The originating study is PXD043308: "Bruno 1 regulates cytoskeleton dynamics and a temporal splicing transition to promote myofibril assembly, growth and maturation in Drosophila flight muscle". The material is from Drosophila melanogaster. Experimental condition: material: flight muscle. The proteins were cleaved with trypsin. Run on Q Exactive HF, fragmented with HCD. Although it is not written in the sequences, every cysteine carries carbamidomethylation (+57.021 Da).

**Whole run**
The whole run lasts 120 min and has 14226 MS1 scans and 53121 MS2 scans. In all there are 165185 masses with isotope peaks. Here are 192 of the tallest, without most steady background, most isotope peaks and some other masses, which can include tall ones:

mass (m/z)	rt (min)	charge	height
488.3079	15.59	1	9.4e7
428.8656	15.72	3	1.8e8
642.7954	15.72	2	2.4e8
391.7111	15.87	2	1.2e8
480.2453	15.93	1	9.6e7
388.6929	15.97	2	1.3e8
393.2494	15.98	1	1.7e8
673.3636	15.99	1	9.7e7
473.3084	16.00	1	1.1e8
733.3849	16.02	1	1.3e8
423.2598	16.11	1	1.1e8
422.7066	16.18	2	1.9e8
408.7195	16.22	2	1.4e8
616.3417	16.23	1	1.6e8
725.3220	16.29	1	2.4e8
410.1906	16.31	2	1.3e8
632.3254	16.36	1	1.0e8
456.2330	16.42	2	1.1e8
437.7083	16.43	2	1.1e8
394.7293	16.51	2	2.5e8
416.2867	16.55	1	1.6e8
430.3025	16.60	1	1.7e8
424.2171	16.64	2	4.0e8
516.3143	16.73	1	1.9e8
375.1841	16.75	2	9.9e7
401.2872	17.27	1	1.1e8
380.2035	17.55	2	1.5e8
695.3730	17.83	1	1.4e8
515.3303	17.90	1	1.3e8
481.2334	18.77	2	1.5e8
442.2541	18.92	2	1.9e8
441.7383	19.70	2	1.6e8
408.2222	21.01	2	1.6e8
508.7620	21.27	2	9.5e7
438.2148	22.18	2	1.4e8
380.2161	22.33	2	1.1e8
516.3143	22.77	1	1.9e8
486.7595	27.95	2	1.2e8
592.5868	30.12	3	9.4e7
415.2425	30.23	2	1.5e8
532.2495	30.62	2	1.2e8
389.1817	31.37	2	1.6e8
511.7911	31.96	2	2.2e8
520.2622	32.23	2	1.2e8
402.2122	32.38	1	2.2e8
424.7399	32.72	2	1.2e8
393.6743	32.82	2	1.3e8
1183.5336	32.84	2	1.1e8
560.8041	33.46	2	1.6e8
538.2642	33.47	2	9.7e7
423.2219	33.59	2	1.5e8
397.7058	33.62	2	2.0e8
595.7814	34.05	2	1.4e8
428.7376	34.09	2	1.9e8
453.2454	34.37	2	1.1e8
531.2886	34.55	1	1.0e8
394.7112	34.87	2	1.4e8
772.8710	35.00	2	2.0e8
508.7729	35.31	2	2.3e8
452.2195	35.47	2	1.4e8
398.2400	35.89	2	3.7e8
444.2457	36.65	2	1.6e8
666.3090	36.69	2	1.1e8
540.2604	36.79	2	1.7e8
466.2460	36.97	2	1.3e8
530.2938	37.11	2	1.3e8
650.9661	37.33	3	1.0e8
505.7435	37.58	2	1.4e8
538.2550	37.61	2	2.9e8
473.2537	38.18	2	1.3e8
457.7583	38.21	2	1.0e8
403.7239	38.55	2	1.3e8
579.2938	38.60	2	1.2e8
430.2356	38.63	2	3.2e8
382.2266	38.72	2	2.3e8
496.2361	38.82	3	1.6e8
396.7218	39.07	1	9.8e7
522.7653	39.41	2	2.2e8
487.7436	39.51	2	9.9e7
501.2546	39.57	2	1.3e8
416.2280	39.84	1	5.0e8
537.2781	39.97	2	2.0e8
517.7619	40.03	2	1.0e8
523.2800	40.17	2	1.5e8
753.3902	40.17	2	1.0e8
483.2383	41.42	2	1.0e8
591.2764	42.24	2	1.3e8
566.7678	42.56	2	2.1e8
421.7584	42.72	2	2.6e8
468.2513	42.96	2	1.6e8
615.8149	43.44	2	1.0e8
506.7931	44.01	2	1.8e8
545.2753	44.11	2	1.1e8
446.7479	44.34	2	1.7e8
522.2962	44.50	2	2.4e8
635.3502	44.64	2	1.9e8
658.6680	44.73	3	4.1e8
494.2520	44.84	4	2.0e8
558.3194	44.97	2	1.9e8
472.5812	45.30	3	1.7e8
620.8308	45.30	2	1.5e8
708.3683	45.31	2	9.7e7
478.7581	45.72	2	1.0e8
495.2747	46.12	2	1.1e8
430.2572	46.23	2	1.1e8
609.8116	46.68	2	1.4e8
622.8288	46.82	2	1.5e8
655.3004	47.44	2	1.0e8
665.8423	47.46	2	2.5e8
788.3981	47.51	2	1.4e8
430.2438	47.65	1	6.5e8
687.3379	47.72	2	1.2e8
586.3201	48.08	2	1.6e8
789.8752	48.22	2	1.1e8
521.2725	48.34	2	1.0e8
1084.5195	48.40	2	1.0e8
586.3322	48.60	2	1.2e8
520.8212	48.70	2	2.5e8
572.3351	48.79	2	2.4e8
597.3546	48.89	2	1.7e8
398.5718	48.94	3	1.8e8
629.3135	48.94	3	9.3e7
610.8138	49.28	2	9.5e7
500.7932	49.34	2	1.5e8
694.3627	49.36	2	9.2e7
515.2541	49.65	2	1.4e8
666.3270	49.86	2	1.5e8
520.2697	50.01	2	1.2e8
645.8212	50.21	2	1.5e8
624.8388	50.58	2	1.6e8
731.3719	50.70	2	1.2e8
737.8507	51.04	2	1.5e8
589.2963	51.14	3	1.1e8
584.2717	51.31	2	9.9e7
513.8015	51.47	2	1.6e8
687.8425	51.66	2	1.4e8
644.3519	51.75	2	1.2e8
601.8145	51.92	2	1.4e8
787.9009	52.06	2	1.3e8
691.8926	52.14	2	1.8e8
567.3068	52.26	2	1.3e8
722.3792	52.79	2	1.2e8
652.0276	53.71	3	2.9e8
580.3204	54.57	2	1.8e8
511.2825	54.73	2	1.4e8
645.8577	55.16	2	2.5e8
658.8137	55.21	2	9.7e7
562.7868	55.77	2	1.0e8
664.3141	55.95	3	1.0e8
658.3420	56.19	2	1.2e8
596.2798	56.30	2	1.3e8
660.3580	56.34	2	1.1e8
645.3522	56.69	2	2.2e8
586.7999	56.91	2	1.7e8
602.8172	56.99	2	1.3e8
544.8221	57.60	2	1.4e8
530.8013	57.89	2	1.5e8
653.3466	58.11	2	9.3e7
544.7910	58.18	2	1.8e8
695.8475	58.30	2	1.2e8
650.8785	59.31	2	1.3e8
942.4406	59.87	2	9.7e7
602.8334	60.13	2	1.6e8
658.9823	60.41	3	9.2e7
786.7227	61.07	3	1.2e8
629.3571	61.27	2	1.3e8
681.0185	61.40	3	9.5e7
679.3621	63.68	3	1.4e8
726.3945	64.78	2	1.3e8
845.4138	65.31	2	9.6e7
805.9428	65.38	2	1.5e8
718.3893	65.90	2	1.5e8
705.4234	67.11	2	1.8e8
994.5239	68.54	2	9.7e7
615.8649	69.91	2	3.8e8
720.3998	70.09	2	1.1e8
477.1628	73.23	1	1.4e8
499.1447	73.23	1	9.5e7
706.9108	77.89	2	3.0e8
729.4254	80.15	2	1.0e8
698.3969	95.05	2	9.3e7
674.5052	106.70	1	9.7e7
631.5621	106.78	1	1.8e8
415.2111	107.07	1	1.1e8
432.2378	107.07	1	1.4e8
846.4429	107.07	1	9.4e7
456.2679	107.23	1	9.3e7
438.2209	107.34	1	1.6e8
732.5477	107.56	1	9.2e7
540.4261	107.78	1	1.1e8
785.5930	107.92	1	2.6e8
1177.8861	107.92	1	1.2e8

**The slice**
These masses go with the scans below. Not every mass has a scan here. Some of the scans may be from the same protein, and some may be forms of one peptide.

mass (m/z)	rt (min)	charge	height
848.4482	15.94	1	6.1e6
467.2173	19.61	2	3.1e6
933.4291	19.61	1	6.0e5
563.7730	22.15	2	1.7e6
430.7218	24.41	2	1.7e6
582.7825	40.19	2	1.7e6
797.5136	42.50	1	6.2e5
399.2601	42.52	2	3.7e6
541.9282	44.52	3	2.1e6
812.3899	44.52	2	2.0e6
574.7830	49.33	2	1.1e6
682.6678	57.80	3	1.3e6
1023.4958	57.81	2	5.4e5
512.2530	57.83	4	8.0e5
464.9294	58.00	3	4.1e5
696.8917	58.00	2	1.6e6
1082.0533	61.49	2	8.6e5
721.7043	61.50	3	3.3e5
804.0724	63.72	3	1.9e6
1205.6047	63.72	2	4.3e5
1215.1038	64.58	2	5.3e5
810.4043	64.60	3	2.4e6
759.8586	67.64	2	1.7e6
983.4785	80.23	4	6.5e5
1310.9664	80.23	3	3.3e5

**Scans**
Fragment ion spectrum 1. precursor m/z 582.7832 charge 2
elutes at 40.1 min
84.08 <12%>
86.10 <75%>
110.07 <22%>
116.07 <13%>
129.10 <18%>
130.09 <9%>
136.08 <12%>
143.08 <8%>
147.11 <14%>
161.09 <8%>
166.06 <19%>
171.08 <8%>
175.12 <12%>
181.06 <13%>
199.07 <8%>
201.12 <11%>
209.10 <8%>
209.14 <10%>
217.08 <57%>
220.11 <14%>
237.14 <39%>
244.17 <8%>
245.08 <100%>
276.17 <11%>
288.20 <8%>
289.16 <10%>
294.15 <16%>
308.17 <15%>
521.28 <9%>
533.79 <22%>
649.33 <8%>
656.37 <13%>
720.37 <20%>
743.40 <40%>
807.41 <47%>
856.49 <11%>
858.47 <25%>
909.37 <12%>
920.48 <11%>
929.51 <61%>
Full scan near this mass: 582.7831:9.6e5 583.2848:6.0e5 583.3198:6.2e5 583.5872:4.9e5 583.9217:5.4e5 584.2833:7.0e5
Top candidate: DEISAQNLM(ox)K
Est. probability: 99%
Annotation:
mz,ion
84.08,imm K-NH3
86.10,imm L/I
129.10,y1-H2O
130.09,y1-NH3
147.11,y1
201.12,IS internal
217.08,a2
245.08,b2
294.15,y2
521.28,y4
649.33,y5
656.37,y6-CH4SO
720.37,y6
743.40,y7-CH4SO
807.41,y7
856.49,y8-CH4SO
920.48,y8

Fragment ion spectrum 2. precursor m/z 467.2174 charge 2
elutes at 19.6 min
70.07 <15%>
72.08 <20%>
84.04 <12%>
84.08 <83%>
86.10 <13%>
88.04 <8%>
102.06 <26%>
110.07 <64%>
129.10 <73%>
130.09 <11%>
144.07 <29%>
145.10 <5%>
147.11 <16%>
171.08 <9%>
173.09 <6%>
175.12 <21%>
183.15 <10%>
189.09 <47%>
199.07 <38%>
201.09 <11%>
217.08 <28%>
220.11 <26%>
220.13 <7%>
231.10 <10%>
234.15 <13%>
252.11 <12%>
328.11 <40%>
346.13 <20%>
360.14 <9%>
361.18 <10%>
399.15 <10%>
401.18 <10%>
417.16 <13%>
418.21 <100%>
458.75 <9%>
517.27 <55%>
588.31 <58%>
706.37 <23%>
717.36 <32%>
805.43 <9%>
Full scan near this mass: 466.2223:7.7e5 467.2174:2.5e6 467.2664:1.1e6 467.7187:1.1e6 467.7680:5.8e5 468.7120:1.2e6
Top candidate: DTEAVGGER
Est. probability: 99%
Annotation:
mz,ion
72.08,imm V
84.04,imm E-H2O
88.04,a1
102.06,imm E
173.09,EA-CO internal
175.12,y1
189.09,a2
199.07,b2-H2O
201.09,EA internal
217.08,b2
231.10,TE internal
328.11,b3-H2O
346.13,b3
361.18,y3
399.15,b4-H2O
401.18,y4-NH3
417.16,b4
418.21,y4
517.27,y5
588.31,y6
717.36,y7

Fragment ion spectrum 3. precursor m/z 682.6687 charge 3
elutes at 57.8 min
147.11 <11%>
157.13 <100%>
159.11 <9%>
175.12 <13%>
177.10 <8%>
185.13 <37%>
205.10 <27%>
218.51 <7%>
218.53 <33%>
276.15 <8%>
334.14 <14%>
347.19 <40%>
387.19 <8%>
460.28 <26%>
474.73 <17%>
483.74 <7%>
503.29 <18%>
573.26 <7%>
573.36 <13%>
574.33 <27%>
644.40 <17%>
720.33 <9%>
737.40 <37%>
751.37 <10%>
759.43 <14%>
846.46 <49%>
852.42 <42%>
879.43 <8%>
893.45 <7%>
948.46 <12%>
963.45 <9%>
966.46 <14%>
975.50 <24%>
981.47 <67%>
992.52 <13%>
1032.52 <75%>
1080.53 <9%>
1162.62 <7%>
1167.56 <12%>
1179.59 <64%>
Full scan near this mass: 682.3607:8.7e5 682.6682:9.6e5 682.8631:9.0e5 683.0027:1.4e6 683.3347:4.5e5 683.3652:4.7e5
Top candidate: KHENLEQSVEDYANTIR
Est. probability: 99%
Annotation:
mz,ion
175.12,y1
474.73,b8-H2O²⁺
483.74,b8²⁺
503.29,y4
574.33,y5
737.40,y6
751.37,b6
852.42,y7
879.43,b7
948.46,b8-H2O
963.45,y8-H2O
966.46,b8
981.47,y8
1080.53,y9
1167.56,y10
Likely co-fragmented peptide: AIFGESDALIAEK (2+), giving y1 147.11, b2 185.13, y2 276.15, y3 347.19, y4 460.28, y5 573.36, y6 644.40, y7 759.43, y8 846.46, y9 975.50, y10 1032.52, y11 1179.59

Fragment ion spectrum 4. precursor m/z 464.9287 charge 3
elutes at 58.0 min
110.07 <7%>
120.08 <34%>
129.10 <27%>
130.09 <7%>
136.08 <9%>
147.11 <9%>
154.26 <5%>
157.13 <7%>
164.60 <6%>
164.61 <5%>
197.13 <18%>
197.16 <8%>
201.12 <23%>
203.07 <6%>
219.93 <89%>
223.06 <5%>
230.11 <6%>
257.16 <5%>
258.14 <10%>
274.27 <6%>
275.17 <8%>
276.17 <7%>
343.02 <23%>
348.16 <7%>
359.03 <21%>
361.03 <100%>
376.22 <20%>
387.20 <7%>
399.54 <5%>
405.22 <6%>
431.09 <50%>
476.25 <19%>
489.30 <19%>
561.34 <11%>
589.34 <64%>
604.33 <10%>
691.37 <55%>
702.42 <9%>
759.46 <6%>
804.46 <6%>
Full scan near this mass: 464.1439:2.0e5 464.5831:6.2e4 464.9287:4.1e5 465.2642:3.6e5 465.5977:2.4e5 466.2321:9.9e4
Top candidate: KFEALISDLTQK
Est. probability: 99%
Annotation:
mz,ion
120.08,imm F
129.10,y1-H2O
130.09,y1-NH3
147.11,y1
257.16,y2-H2O
258.14,y2-NH3
275.17,y2
276.17,b2
348.16,FEA internal
376.22,y3
387.20,b3-H2O
405.22,b3
476.25,b4
489.30,y4
561.34,a5
589.34,b5
604.33,y5
691.37,y6
702.42,b6

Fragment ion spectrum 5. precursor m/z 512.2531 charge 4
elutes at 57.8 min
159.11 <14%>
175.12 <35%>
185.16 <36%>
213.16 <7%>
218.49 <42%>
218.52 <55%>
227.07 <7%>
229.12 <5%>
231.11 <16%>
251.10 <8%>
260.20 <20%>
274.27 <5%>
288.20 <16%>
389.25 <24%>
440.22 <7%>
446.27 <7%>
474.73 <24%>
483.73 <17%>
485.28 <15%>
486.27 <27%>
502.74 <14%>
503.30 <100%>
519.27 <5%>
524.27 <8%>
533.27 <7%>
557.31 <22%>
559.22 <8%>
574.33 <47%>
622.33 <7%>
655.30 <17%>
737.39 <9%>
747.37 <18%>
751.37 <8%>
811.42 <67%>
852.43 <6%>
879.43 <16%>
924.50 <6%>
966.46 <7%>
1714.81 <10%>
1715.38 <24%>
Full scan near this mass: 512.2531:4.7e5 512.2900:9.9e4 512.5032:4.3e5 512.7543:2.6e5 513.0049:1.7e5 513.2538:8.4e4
Same neutral mass as scan 3, in a different charge state and at about the same time. Shared peaks include scan 3's b7, b8, b8²⁺, y1, y4, y5, y6 and y7.
Top candidate: KHENLEQSVEDYANTIR
Est. probability: 99%
Annotation:
mz,ion
175.12,y1
229.12,VE internal
288.20,y2
389.25,y3
440.22,b7²⁺
474.73,b8-H2O²⁺
483.73,b8²⁺
485.28,y4-H2O
486.27,y4-NH3
503.30,y4
524.27,b9-H2O²⁺
533.27,b9²⁺
557.31,y5-NH3
574.33,y5
622.33,b5
655.30,b11²⁺
737.39,y6
751.37,b6
852.43,y7
879.43,b7
966.46,b8

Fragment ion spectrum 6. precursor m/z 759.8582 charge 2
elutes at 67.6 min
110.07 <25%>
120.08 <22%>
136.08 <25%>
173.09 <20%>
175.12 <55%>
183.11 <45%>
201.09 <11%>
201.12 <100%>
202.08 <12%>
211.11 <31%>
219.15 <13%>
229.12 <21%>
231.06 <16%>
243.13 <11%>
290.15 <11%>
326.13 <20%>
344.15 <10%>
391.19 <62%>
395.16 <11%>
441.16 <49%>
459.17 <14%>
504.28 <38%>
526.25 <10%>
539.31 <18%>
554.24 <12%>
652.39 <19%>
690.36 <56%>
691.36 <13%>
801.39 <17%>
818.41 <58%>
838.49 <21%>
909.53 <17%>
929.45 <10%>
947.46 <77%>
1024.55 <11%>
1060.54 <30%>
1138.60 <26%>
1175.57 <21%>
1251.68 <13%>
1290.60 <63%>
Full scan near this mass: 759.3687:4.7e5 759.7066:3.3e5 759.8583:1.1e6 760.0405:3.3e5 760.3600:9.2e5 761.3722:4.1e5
Top candidate: EVDDLEQWITDR
Est. probability: 99%
Annotation:
mz,ion
175.12,y1
201.12,a2
211.11,b2-H2O
229.12,b2
231.06,DD internal
243.13,LE internal
290.15,y2
326.13,b3-H2O
344.15,b3
391.19,y3
441.16,b4-H2O
459.17,b4
504.28,y4
554.24,b5-H2O
690.36,y5
801.39,y6-NH3
818.41,y6
929.45,y7-H2O
947.46,y7
1060.54,y8
1175.57,y9
1290.60,y10

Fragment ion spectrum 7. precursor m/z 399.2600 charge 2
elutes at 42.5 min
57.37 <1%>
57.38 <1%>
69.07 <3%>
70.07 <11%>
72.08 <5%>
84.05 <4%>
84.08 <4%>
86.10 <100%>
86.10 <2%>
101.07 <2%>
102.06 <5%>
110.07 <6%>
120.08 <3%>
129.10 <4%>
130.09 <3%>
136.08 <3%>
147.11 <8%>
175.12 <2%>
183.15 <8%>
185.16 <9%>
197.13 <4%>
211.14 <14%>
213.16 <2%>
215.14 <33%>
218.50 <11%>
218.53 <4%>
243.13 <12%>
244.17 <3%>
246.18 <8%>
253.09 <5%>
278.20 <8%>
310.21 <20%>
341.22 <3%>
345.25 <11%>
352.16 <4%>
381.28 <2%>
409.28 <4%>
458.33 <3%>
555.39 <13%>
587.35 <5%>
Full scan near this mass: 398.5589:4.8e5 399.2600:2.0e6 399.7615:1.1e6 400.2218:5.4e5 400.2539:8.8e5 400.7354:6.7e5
Top candidate: IEPIVVK
Est. probability: 99%
Annotation:
mz,ion
70.07,imm P
72.08,imm V
84.05,imm E-H2O
84.08,imm K-NH3
86.10,imm L/I
102.06,imm E
129.10,y1-H2O
130.09,y1-NH3
147.11,y1
183.15,PI-CO internal
185.16,IV-CO internal
211.14,PI internal
213.16,IV internal
215.14,a2
243.13,b2
246.18,y2
278.20,y5²⁺
310.21,PIV internal
345.25,y3
409.28,PIVV internal
458.33,y4
555.39,y5

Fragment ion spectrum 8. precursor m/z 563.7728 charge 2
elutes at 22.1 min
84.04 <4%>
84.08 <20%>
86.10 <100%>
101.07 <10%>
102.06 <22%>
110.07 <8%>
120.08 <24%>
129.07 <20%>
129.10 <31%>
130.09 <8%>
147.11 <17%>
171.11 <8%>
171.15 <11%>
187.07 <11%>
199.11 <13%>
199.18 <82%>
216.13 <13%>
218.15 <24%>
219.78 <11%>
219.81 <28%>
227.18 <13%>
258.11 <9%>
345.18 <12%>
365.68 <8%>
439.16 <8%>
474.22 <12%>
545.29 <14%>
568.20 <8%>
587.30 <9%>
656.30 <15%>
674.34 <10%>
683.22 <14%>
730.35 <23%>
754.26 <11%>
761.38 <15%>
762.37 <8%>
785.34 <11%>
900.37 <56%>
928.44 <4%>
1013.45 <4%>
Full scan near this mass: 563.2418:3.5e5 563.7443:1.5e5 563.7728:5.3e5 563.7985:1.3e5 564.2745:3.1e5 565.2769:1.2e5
Top candidate: LIDEGHEDAK
Est. probability: 99%
Annotation:
mz,ion
84.04,imm E-H2O
84.08,imm K-NH3
86.10,imm L/I
102.06,imm E
110.07,imm H
129.10,y1-H2O
130.09,y1-NH3
147.11,y1
187.07,EG internal
199.18,a2
218.15,y2
227.18,b2
439.16,DEGH internal
656.30,y6
785.34,y7
900.37,y8
1013.45,y9

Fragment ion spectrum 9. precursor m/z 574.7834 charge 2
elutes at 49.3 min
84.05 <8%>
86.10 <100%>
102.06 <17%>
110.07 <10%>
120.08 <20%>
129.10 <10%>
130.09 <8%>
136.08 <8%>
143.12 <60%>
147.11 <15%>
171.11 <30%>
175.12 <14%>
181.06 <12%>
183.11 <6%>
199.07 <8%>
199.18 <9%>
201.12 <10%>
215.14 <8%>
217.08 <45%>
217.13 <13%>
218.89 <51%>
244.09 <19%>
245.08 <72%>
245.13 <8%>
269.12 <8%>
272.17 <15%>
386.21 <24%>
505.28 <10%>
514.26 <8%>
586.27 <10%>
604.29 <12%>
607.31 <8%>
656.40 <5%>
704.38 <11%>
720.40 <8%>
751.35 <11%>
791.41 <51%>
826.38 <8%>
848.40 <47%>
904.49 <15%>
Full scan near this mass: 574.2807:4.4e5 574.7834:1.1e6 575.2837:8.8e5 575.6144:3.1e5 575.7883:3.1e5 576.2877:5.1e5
Relative to scan 1, this peptide measures about 16.00 Da lighter. The peaks in common include scan 1's b2 and y1. Moved by the same mass: that scan's y4 to 505.28, y6 to 704.38, y7 to 791.41, y8 to 904.49.
Top candidate: DEISAQNLMK
Est. probability: 99%
Annotation:
mz,ion
84.05,imm E-H2O
86.10,imm L/I
102.06,imm E
129.10,y1-H2O
130.09,y1-NH3
147.11,y1
183.11,IS-H2O internal
201.12,IS internal
217.08,a2
245.08,b2
505.28,y4
704.38,y6
791.41,y7
904.49,y8

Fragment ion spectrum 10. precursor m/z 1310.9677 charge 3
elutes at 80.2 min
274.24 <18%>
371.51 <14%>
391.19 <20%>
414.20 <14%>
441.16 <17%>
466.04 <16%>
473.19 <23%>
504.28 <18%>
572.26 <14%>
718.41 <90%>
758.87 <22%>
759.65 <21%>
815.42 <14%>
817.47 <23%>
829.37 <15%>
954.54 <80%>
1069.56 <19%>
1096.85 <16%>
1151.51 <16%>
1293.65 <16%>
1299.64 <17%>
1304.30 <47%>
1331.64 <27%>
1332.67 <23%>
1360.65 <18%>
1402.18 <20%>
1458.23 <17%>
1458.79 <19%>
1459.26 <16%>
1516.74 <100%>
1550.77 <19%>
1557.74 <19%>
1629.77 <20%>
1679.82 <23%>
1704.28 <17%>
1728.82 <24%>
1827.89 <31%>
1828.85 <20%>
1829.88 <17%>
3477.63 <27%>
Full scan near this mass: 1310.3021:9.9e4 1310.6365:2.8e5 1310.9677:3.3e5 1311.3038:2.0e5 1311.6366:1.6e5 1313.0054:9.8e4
Top candidate: EVDDLEQWITDREVVAGSQ(deam)ELGQDFDHVTLLSER picked at isotope +1
Est. probability: 80%
Other contenders: EVDDLEQWITDREVVAGSQELGQDFDHVTLLSER picked at isotope +2, probability 10%
Annotation (first sequence):
mz,ion
391.19,y3
414.20,LGQD internal
441.16,b4-H2O
504.28,y4
572.26,b5
718.41,y6
758.87,y13²⁺
815.42,y14²⁺
817.47,y7
829.37,b7
954.54,y8
1069.56,y9
1293.65,y23²⁺
1331.64,y11
1458.23,y26²⁺
1516.74,y13
1679.82,y29²⁺
1728.82,b14
1827.89,b15

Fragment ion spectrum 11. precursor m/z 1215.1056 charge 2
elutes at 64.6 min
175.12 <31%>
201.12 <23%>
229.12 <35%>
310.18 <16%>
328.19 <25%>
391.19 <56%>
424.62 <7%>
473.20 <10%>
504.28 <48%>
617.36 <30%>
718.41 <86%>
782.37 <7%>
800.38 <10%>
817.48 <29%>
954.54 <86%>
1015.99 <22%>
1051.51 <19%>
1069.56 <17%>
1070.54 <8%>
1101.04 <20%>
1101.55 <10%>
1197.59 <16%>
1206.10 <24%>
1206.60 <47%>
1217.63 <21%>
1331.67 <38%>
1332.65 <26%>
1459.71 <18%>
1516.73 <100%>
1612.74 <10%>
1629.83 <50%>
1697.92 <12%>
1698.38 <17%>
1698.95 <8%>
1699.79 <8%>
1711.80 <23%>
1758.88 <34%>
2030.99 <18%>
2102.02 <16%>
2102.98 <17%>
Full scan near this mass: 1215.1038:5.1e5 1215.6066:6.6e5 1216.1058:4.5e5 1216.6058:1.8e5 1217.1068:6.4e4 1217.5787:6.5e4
Top candidate: EVVAGSQELGQDFDHVTLLSER
Est. probability: 99%
Annotation:
mz,ion
175.12,y1
201.12,a2
229.12,b2
310.18,b3-H2O
328.19,b3
391.19,y3
504.28,y4
617.36,y5
718.41,y6
782.37,b8-H2O
800.38,b8
817.48,y7
954.54,y8
1015.99,y18²⁺
1051.51,y19²⁺
1069.56,y9
1101.04,y20²⁺
1206.10,precursor-H2O²⁺
1206.60,precursor-NH3²⁺
1331.67,y11
1459.71,y12
1516.73,y13
1612.74,b15
1629.83,y14
1711.80,b16
1758.88,y15
2030.99,y18
2102.02,y19

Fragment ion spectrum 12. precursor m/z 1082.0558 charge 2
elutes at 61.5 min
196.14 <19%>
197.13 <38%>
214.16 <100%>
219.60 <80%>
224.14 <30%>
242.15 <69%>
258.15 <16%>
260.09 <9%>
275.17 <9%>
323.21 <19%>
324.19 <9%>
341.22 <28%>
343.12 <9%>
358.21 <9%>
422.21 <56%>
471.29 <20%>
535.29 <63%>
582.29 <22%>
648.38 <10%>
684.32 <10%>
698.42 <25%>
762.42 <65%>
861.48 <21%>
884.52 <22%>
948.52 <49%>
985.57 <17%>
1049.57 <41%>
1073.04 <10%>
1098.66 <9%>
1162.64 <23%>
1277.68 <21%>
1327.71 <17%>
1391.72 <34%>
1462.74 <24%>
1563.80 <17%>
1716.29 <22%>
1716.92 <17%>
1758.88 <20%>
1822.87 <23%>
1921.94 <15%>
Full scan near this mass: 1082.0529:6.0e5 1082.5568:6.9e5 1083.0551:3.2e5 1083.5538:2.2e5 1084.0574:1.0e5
Top candidate: QIVSGDTANDLTSVNILM(ox)QK
Est. probability: 99%
Annotation:
mz,ion
214.16,a2
224.14,b2-H2O
242.15,b2
258.15,y2-NH3
260.09,SGD internal
275.17,y2
323.21,b3-H2O
324.19,b3-NH3
341.22,b3
358.21,y3-CH4SO
422.21,y3
471.29,y4-CH4SO
535.29,y4
582.29,b6-H2O
648.38,y5
684.32,b7-NH3
698.42,y6-CH4SO
762.42,y6
861.48,y7
884.52,y8-CH4SO
948.52,y8
985.57,y9-CH4SO
1049.57,y9
1073.04,precursor-H2O²⁺
1162.64,y10
1277.68,y11
1327.71,y12-CH4SO
1391.72,y12
1462.74,y13
1563.80,y14
1758.88,y17-CH4SO
1822.87,y17
1921.94,y18

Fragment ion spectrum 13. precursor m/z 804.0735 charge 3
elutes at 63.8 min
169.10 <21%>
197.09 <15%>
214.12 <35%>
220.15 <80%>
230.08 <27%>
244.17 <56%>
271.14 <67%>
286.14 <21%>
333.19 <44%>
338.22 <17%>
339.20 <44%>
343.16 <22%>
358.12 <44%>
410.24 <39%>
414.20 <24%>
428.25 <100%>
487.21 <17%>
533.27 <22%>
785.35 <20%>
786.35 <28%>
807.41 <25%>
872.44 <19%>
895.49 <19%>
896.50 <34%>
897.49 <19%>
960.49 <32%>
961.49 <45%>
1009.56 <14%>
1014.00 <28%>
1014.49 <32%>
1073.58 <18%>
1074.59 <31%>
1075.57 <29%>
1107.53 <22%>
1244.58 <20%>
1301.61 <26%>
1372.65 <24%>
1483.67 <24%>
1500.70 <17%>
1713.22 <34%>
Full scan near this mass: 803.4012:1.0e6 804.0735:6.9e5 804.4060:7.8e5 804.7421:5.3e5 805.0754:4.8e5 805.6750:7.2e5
Top candidate: VNGIADNLIQAGHSDSATIAEWK
Est. probability: 99%
Annotation:
mz,ion
197.09,b2-NH3
214.12,b2
271.14,b3
333.19,y2
343.16,DNL internal
414.20,IADN internal
533.27,y4
807.41,y15²⁺
1014.00,y19²⁺
1107.53,y10
1244.58,y11
1301.61,y12
1372.65,y13
1483.67,y14-NH3
1500.70,y14

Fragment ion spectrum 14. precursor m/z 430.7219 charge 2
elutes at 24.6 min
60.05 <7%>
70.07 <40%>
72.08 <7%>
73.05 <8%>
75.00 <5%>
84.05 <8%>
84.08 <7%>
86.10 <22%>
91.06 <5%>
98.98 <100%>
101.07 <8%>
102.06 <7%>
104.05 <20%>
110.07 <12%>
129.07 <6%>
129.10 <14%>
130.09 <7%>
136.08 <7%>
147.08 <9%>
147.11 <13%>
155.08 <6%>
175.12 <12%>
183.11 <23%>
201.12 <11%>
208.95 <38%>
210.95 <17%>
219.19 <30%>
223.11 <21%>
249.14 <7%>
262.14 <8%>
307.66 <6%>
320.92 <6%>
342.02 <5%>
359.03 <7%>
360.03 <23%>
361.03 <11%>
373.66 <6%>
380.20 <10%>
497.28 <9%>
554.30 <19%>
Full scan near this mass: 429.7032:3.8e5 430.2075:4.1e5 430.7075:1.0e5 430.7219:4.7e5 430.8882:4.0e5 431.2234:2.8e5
Top candidate: unassigned

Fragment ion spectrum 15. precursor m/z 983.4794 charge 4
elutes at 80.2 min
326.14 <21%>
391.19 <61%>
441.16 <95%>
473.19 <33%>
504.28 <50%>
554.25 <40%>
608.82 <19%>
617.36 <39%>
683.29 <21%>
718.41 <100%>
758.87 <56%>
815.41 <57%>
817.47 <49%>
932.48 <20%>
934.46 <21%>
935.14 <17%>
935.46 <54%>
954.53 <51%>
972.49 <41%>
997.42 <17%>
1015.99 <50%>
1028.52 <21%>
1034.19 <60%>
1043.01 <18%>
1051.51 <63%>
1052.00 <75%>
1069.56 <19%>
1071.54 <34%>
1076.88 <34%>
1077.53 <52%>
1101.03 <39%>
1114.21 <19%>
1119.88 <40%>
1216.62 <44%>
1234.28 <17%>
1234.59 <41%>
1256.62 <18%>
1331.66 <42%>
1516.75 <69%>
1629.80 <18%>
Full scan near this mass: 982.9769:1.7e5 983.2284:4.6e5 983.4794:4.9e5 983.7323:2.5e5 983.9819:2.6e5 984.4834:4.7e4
Top candidate: EVDDLEQWITDREVVAGSQELGQDFDHVTLLSER picked at isotope +2
Est. probability: 99%
Annotation:
mz,ion
326.14,b3-H2O
391.19,y3
441.16,b4-H2O
504.28,y4
554.25,b5-H2O
608.82,y10²⁺
617.36,y5
683.29,b6-H2O
718.41,y6
758.87,y13²⁺
815.41,y14²⁺
817.47,y7
934.46,y25³⁺
935.46,y16-NH3²⁺
954.53,y8
997.42,b8-H2O
1015.99,y18²⁺
1034.19,y27³⁺
1043.01,y19-NH3²⁺
1051.51,y19²⁺
1069.56,y9
1076.88,y28³⁺
1101.03,y20²⁺
1119.88,y29³⁺
1216.62,y10
1234.28,y32³⁺
1331.66,y11
1516.75,y13
1629.80,y14

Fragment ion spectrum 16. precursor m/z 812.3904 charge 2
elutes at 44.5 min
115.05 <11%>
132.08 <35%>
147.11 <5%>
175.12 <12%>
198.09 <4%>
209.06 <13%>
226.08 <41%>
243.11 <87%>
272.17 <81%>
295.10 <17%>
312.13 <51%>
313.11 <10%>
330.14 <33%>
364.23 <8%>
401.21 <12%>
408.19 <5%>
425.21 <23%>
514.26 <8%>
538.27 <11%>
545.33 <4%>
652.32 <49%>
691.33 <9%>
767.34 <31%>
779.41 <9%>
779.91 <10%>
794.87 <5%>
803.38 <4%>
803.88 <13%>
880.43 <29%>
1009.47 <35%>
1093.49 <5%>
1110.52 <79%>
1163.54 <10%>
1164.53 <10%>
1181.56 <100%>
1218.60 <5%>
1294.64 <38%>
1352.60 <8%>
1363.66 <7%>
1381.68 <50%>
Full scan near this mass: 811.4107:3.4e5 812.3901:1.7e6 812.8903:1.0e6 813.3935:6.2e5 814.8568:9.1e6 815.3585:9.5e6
Top candidate: NQSLATEIDNHEPR
Est. probability: 99%
Annotation:
mz,ion
175.12,y1
226.08,b2-NH3
243.11,b2
272.17,y2
312.13,b3-H2O
313.11,b3-NH3
330.14,b3
401.21,y3
425.21,b4-H2O
514.26,b5
538.27,y4
652.32,y5
691.33,y12²⁺
767.34,y6
803.38,precursor-H2O²⁺
803.88,precursor-NH3²⁺
880.43,y7
1009.47,y8
1093.49,y9-NH3
1110.52,y9
1163.54,y10-H2O
1164.53,y10-NH3
1181.56,y10
1294.64,y11
1352.60,b12
1363.66,y12-H2O
1381.68,y12

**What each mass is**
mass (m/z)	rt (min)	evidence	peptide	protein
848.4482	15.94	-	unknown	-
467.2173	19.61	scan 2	DTEAVGGER	beta-Spec
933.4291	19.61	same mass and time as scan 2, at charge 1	DTEAVGGER	beta-Spec
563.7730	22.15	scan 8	LIDEGHEDAK	beta-Spec
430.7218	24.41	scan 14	unknown	-
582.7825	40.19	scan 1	DEISAQNLM(ox)K	beta-Spec
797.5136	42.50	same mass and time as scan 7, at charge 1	IEPIVVK	beta-Spec
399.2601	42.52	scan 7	IEPIVVK	beta-Spec
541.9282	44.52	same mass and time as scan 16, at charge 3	NQSLATEIDNHEPR	beta-Spec
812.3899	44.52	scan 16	NQSLATEIDNHEPR	beta-Spec
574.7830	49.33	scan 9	DEISAQNLMK	beta-Spec
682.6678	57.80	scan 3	KHENLEQSVEDYANTIR	beta-Spec
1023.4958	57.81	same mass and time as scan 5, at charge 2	KHENLEQSVEDYANTIR	beta-Spec
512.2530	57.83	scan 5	KHENLEQSVEDYANTIR	beta-Spec
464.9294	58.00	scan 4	KFEALISDLTQK	beta-Spec
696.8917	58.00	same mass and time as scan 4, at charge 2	KFEALISDLTQK	beta-Spec
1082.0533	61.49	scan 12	QIVSGDTANDLTSVNILM(ox)QK	beta-Spec
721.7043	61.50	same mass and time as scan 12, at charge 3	QIVSGDTANDLTSVNILM(ox)QK	beta-Spec
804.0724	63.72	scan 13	VNGIADNLIQAGHSDSATIAEWK	beta-Spec
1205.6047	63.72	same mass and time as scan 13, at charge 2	VNGIADNLIQAGHSDSATIAEWK	beta-Spec
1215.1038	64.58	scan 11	EVVAGSQELGQDFDHVTLLSER	beta-Spec
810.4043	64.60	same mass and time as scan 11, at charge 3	EVVAGSQELGQDFDHVTLLSER	beta-Spec
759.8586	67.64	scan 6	EVDDLEQWITDR	beta-Spec
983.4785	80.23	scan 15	EVDDLEQWITDREVVAGSQELGQDFDHVTLLSER picked at isotope +2	beta-Spec
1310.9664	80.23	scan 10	EVDDLEQWITDREVVAGSQ(deam)ELGQDFDHVTLLSER picked at isotope +1 (uncertain)	beta-Spec

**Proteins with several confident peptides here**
- Scans 1, 2, 3, 4, 5, 6, 7, 8, 9, 10, 11, 12, 13, 15 and 16: 12 peptides of Spectrin beta chain (beta-Spec, Q00963). These scans cover residues 1402-1421, 1455-1461, 1529-1542, 1553-1574, 1624-1650, 1707-1740, 1747-1755 and 1759-1781 of its 2291 residues.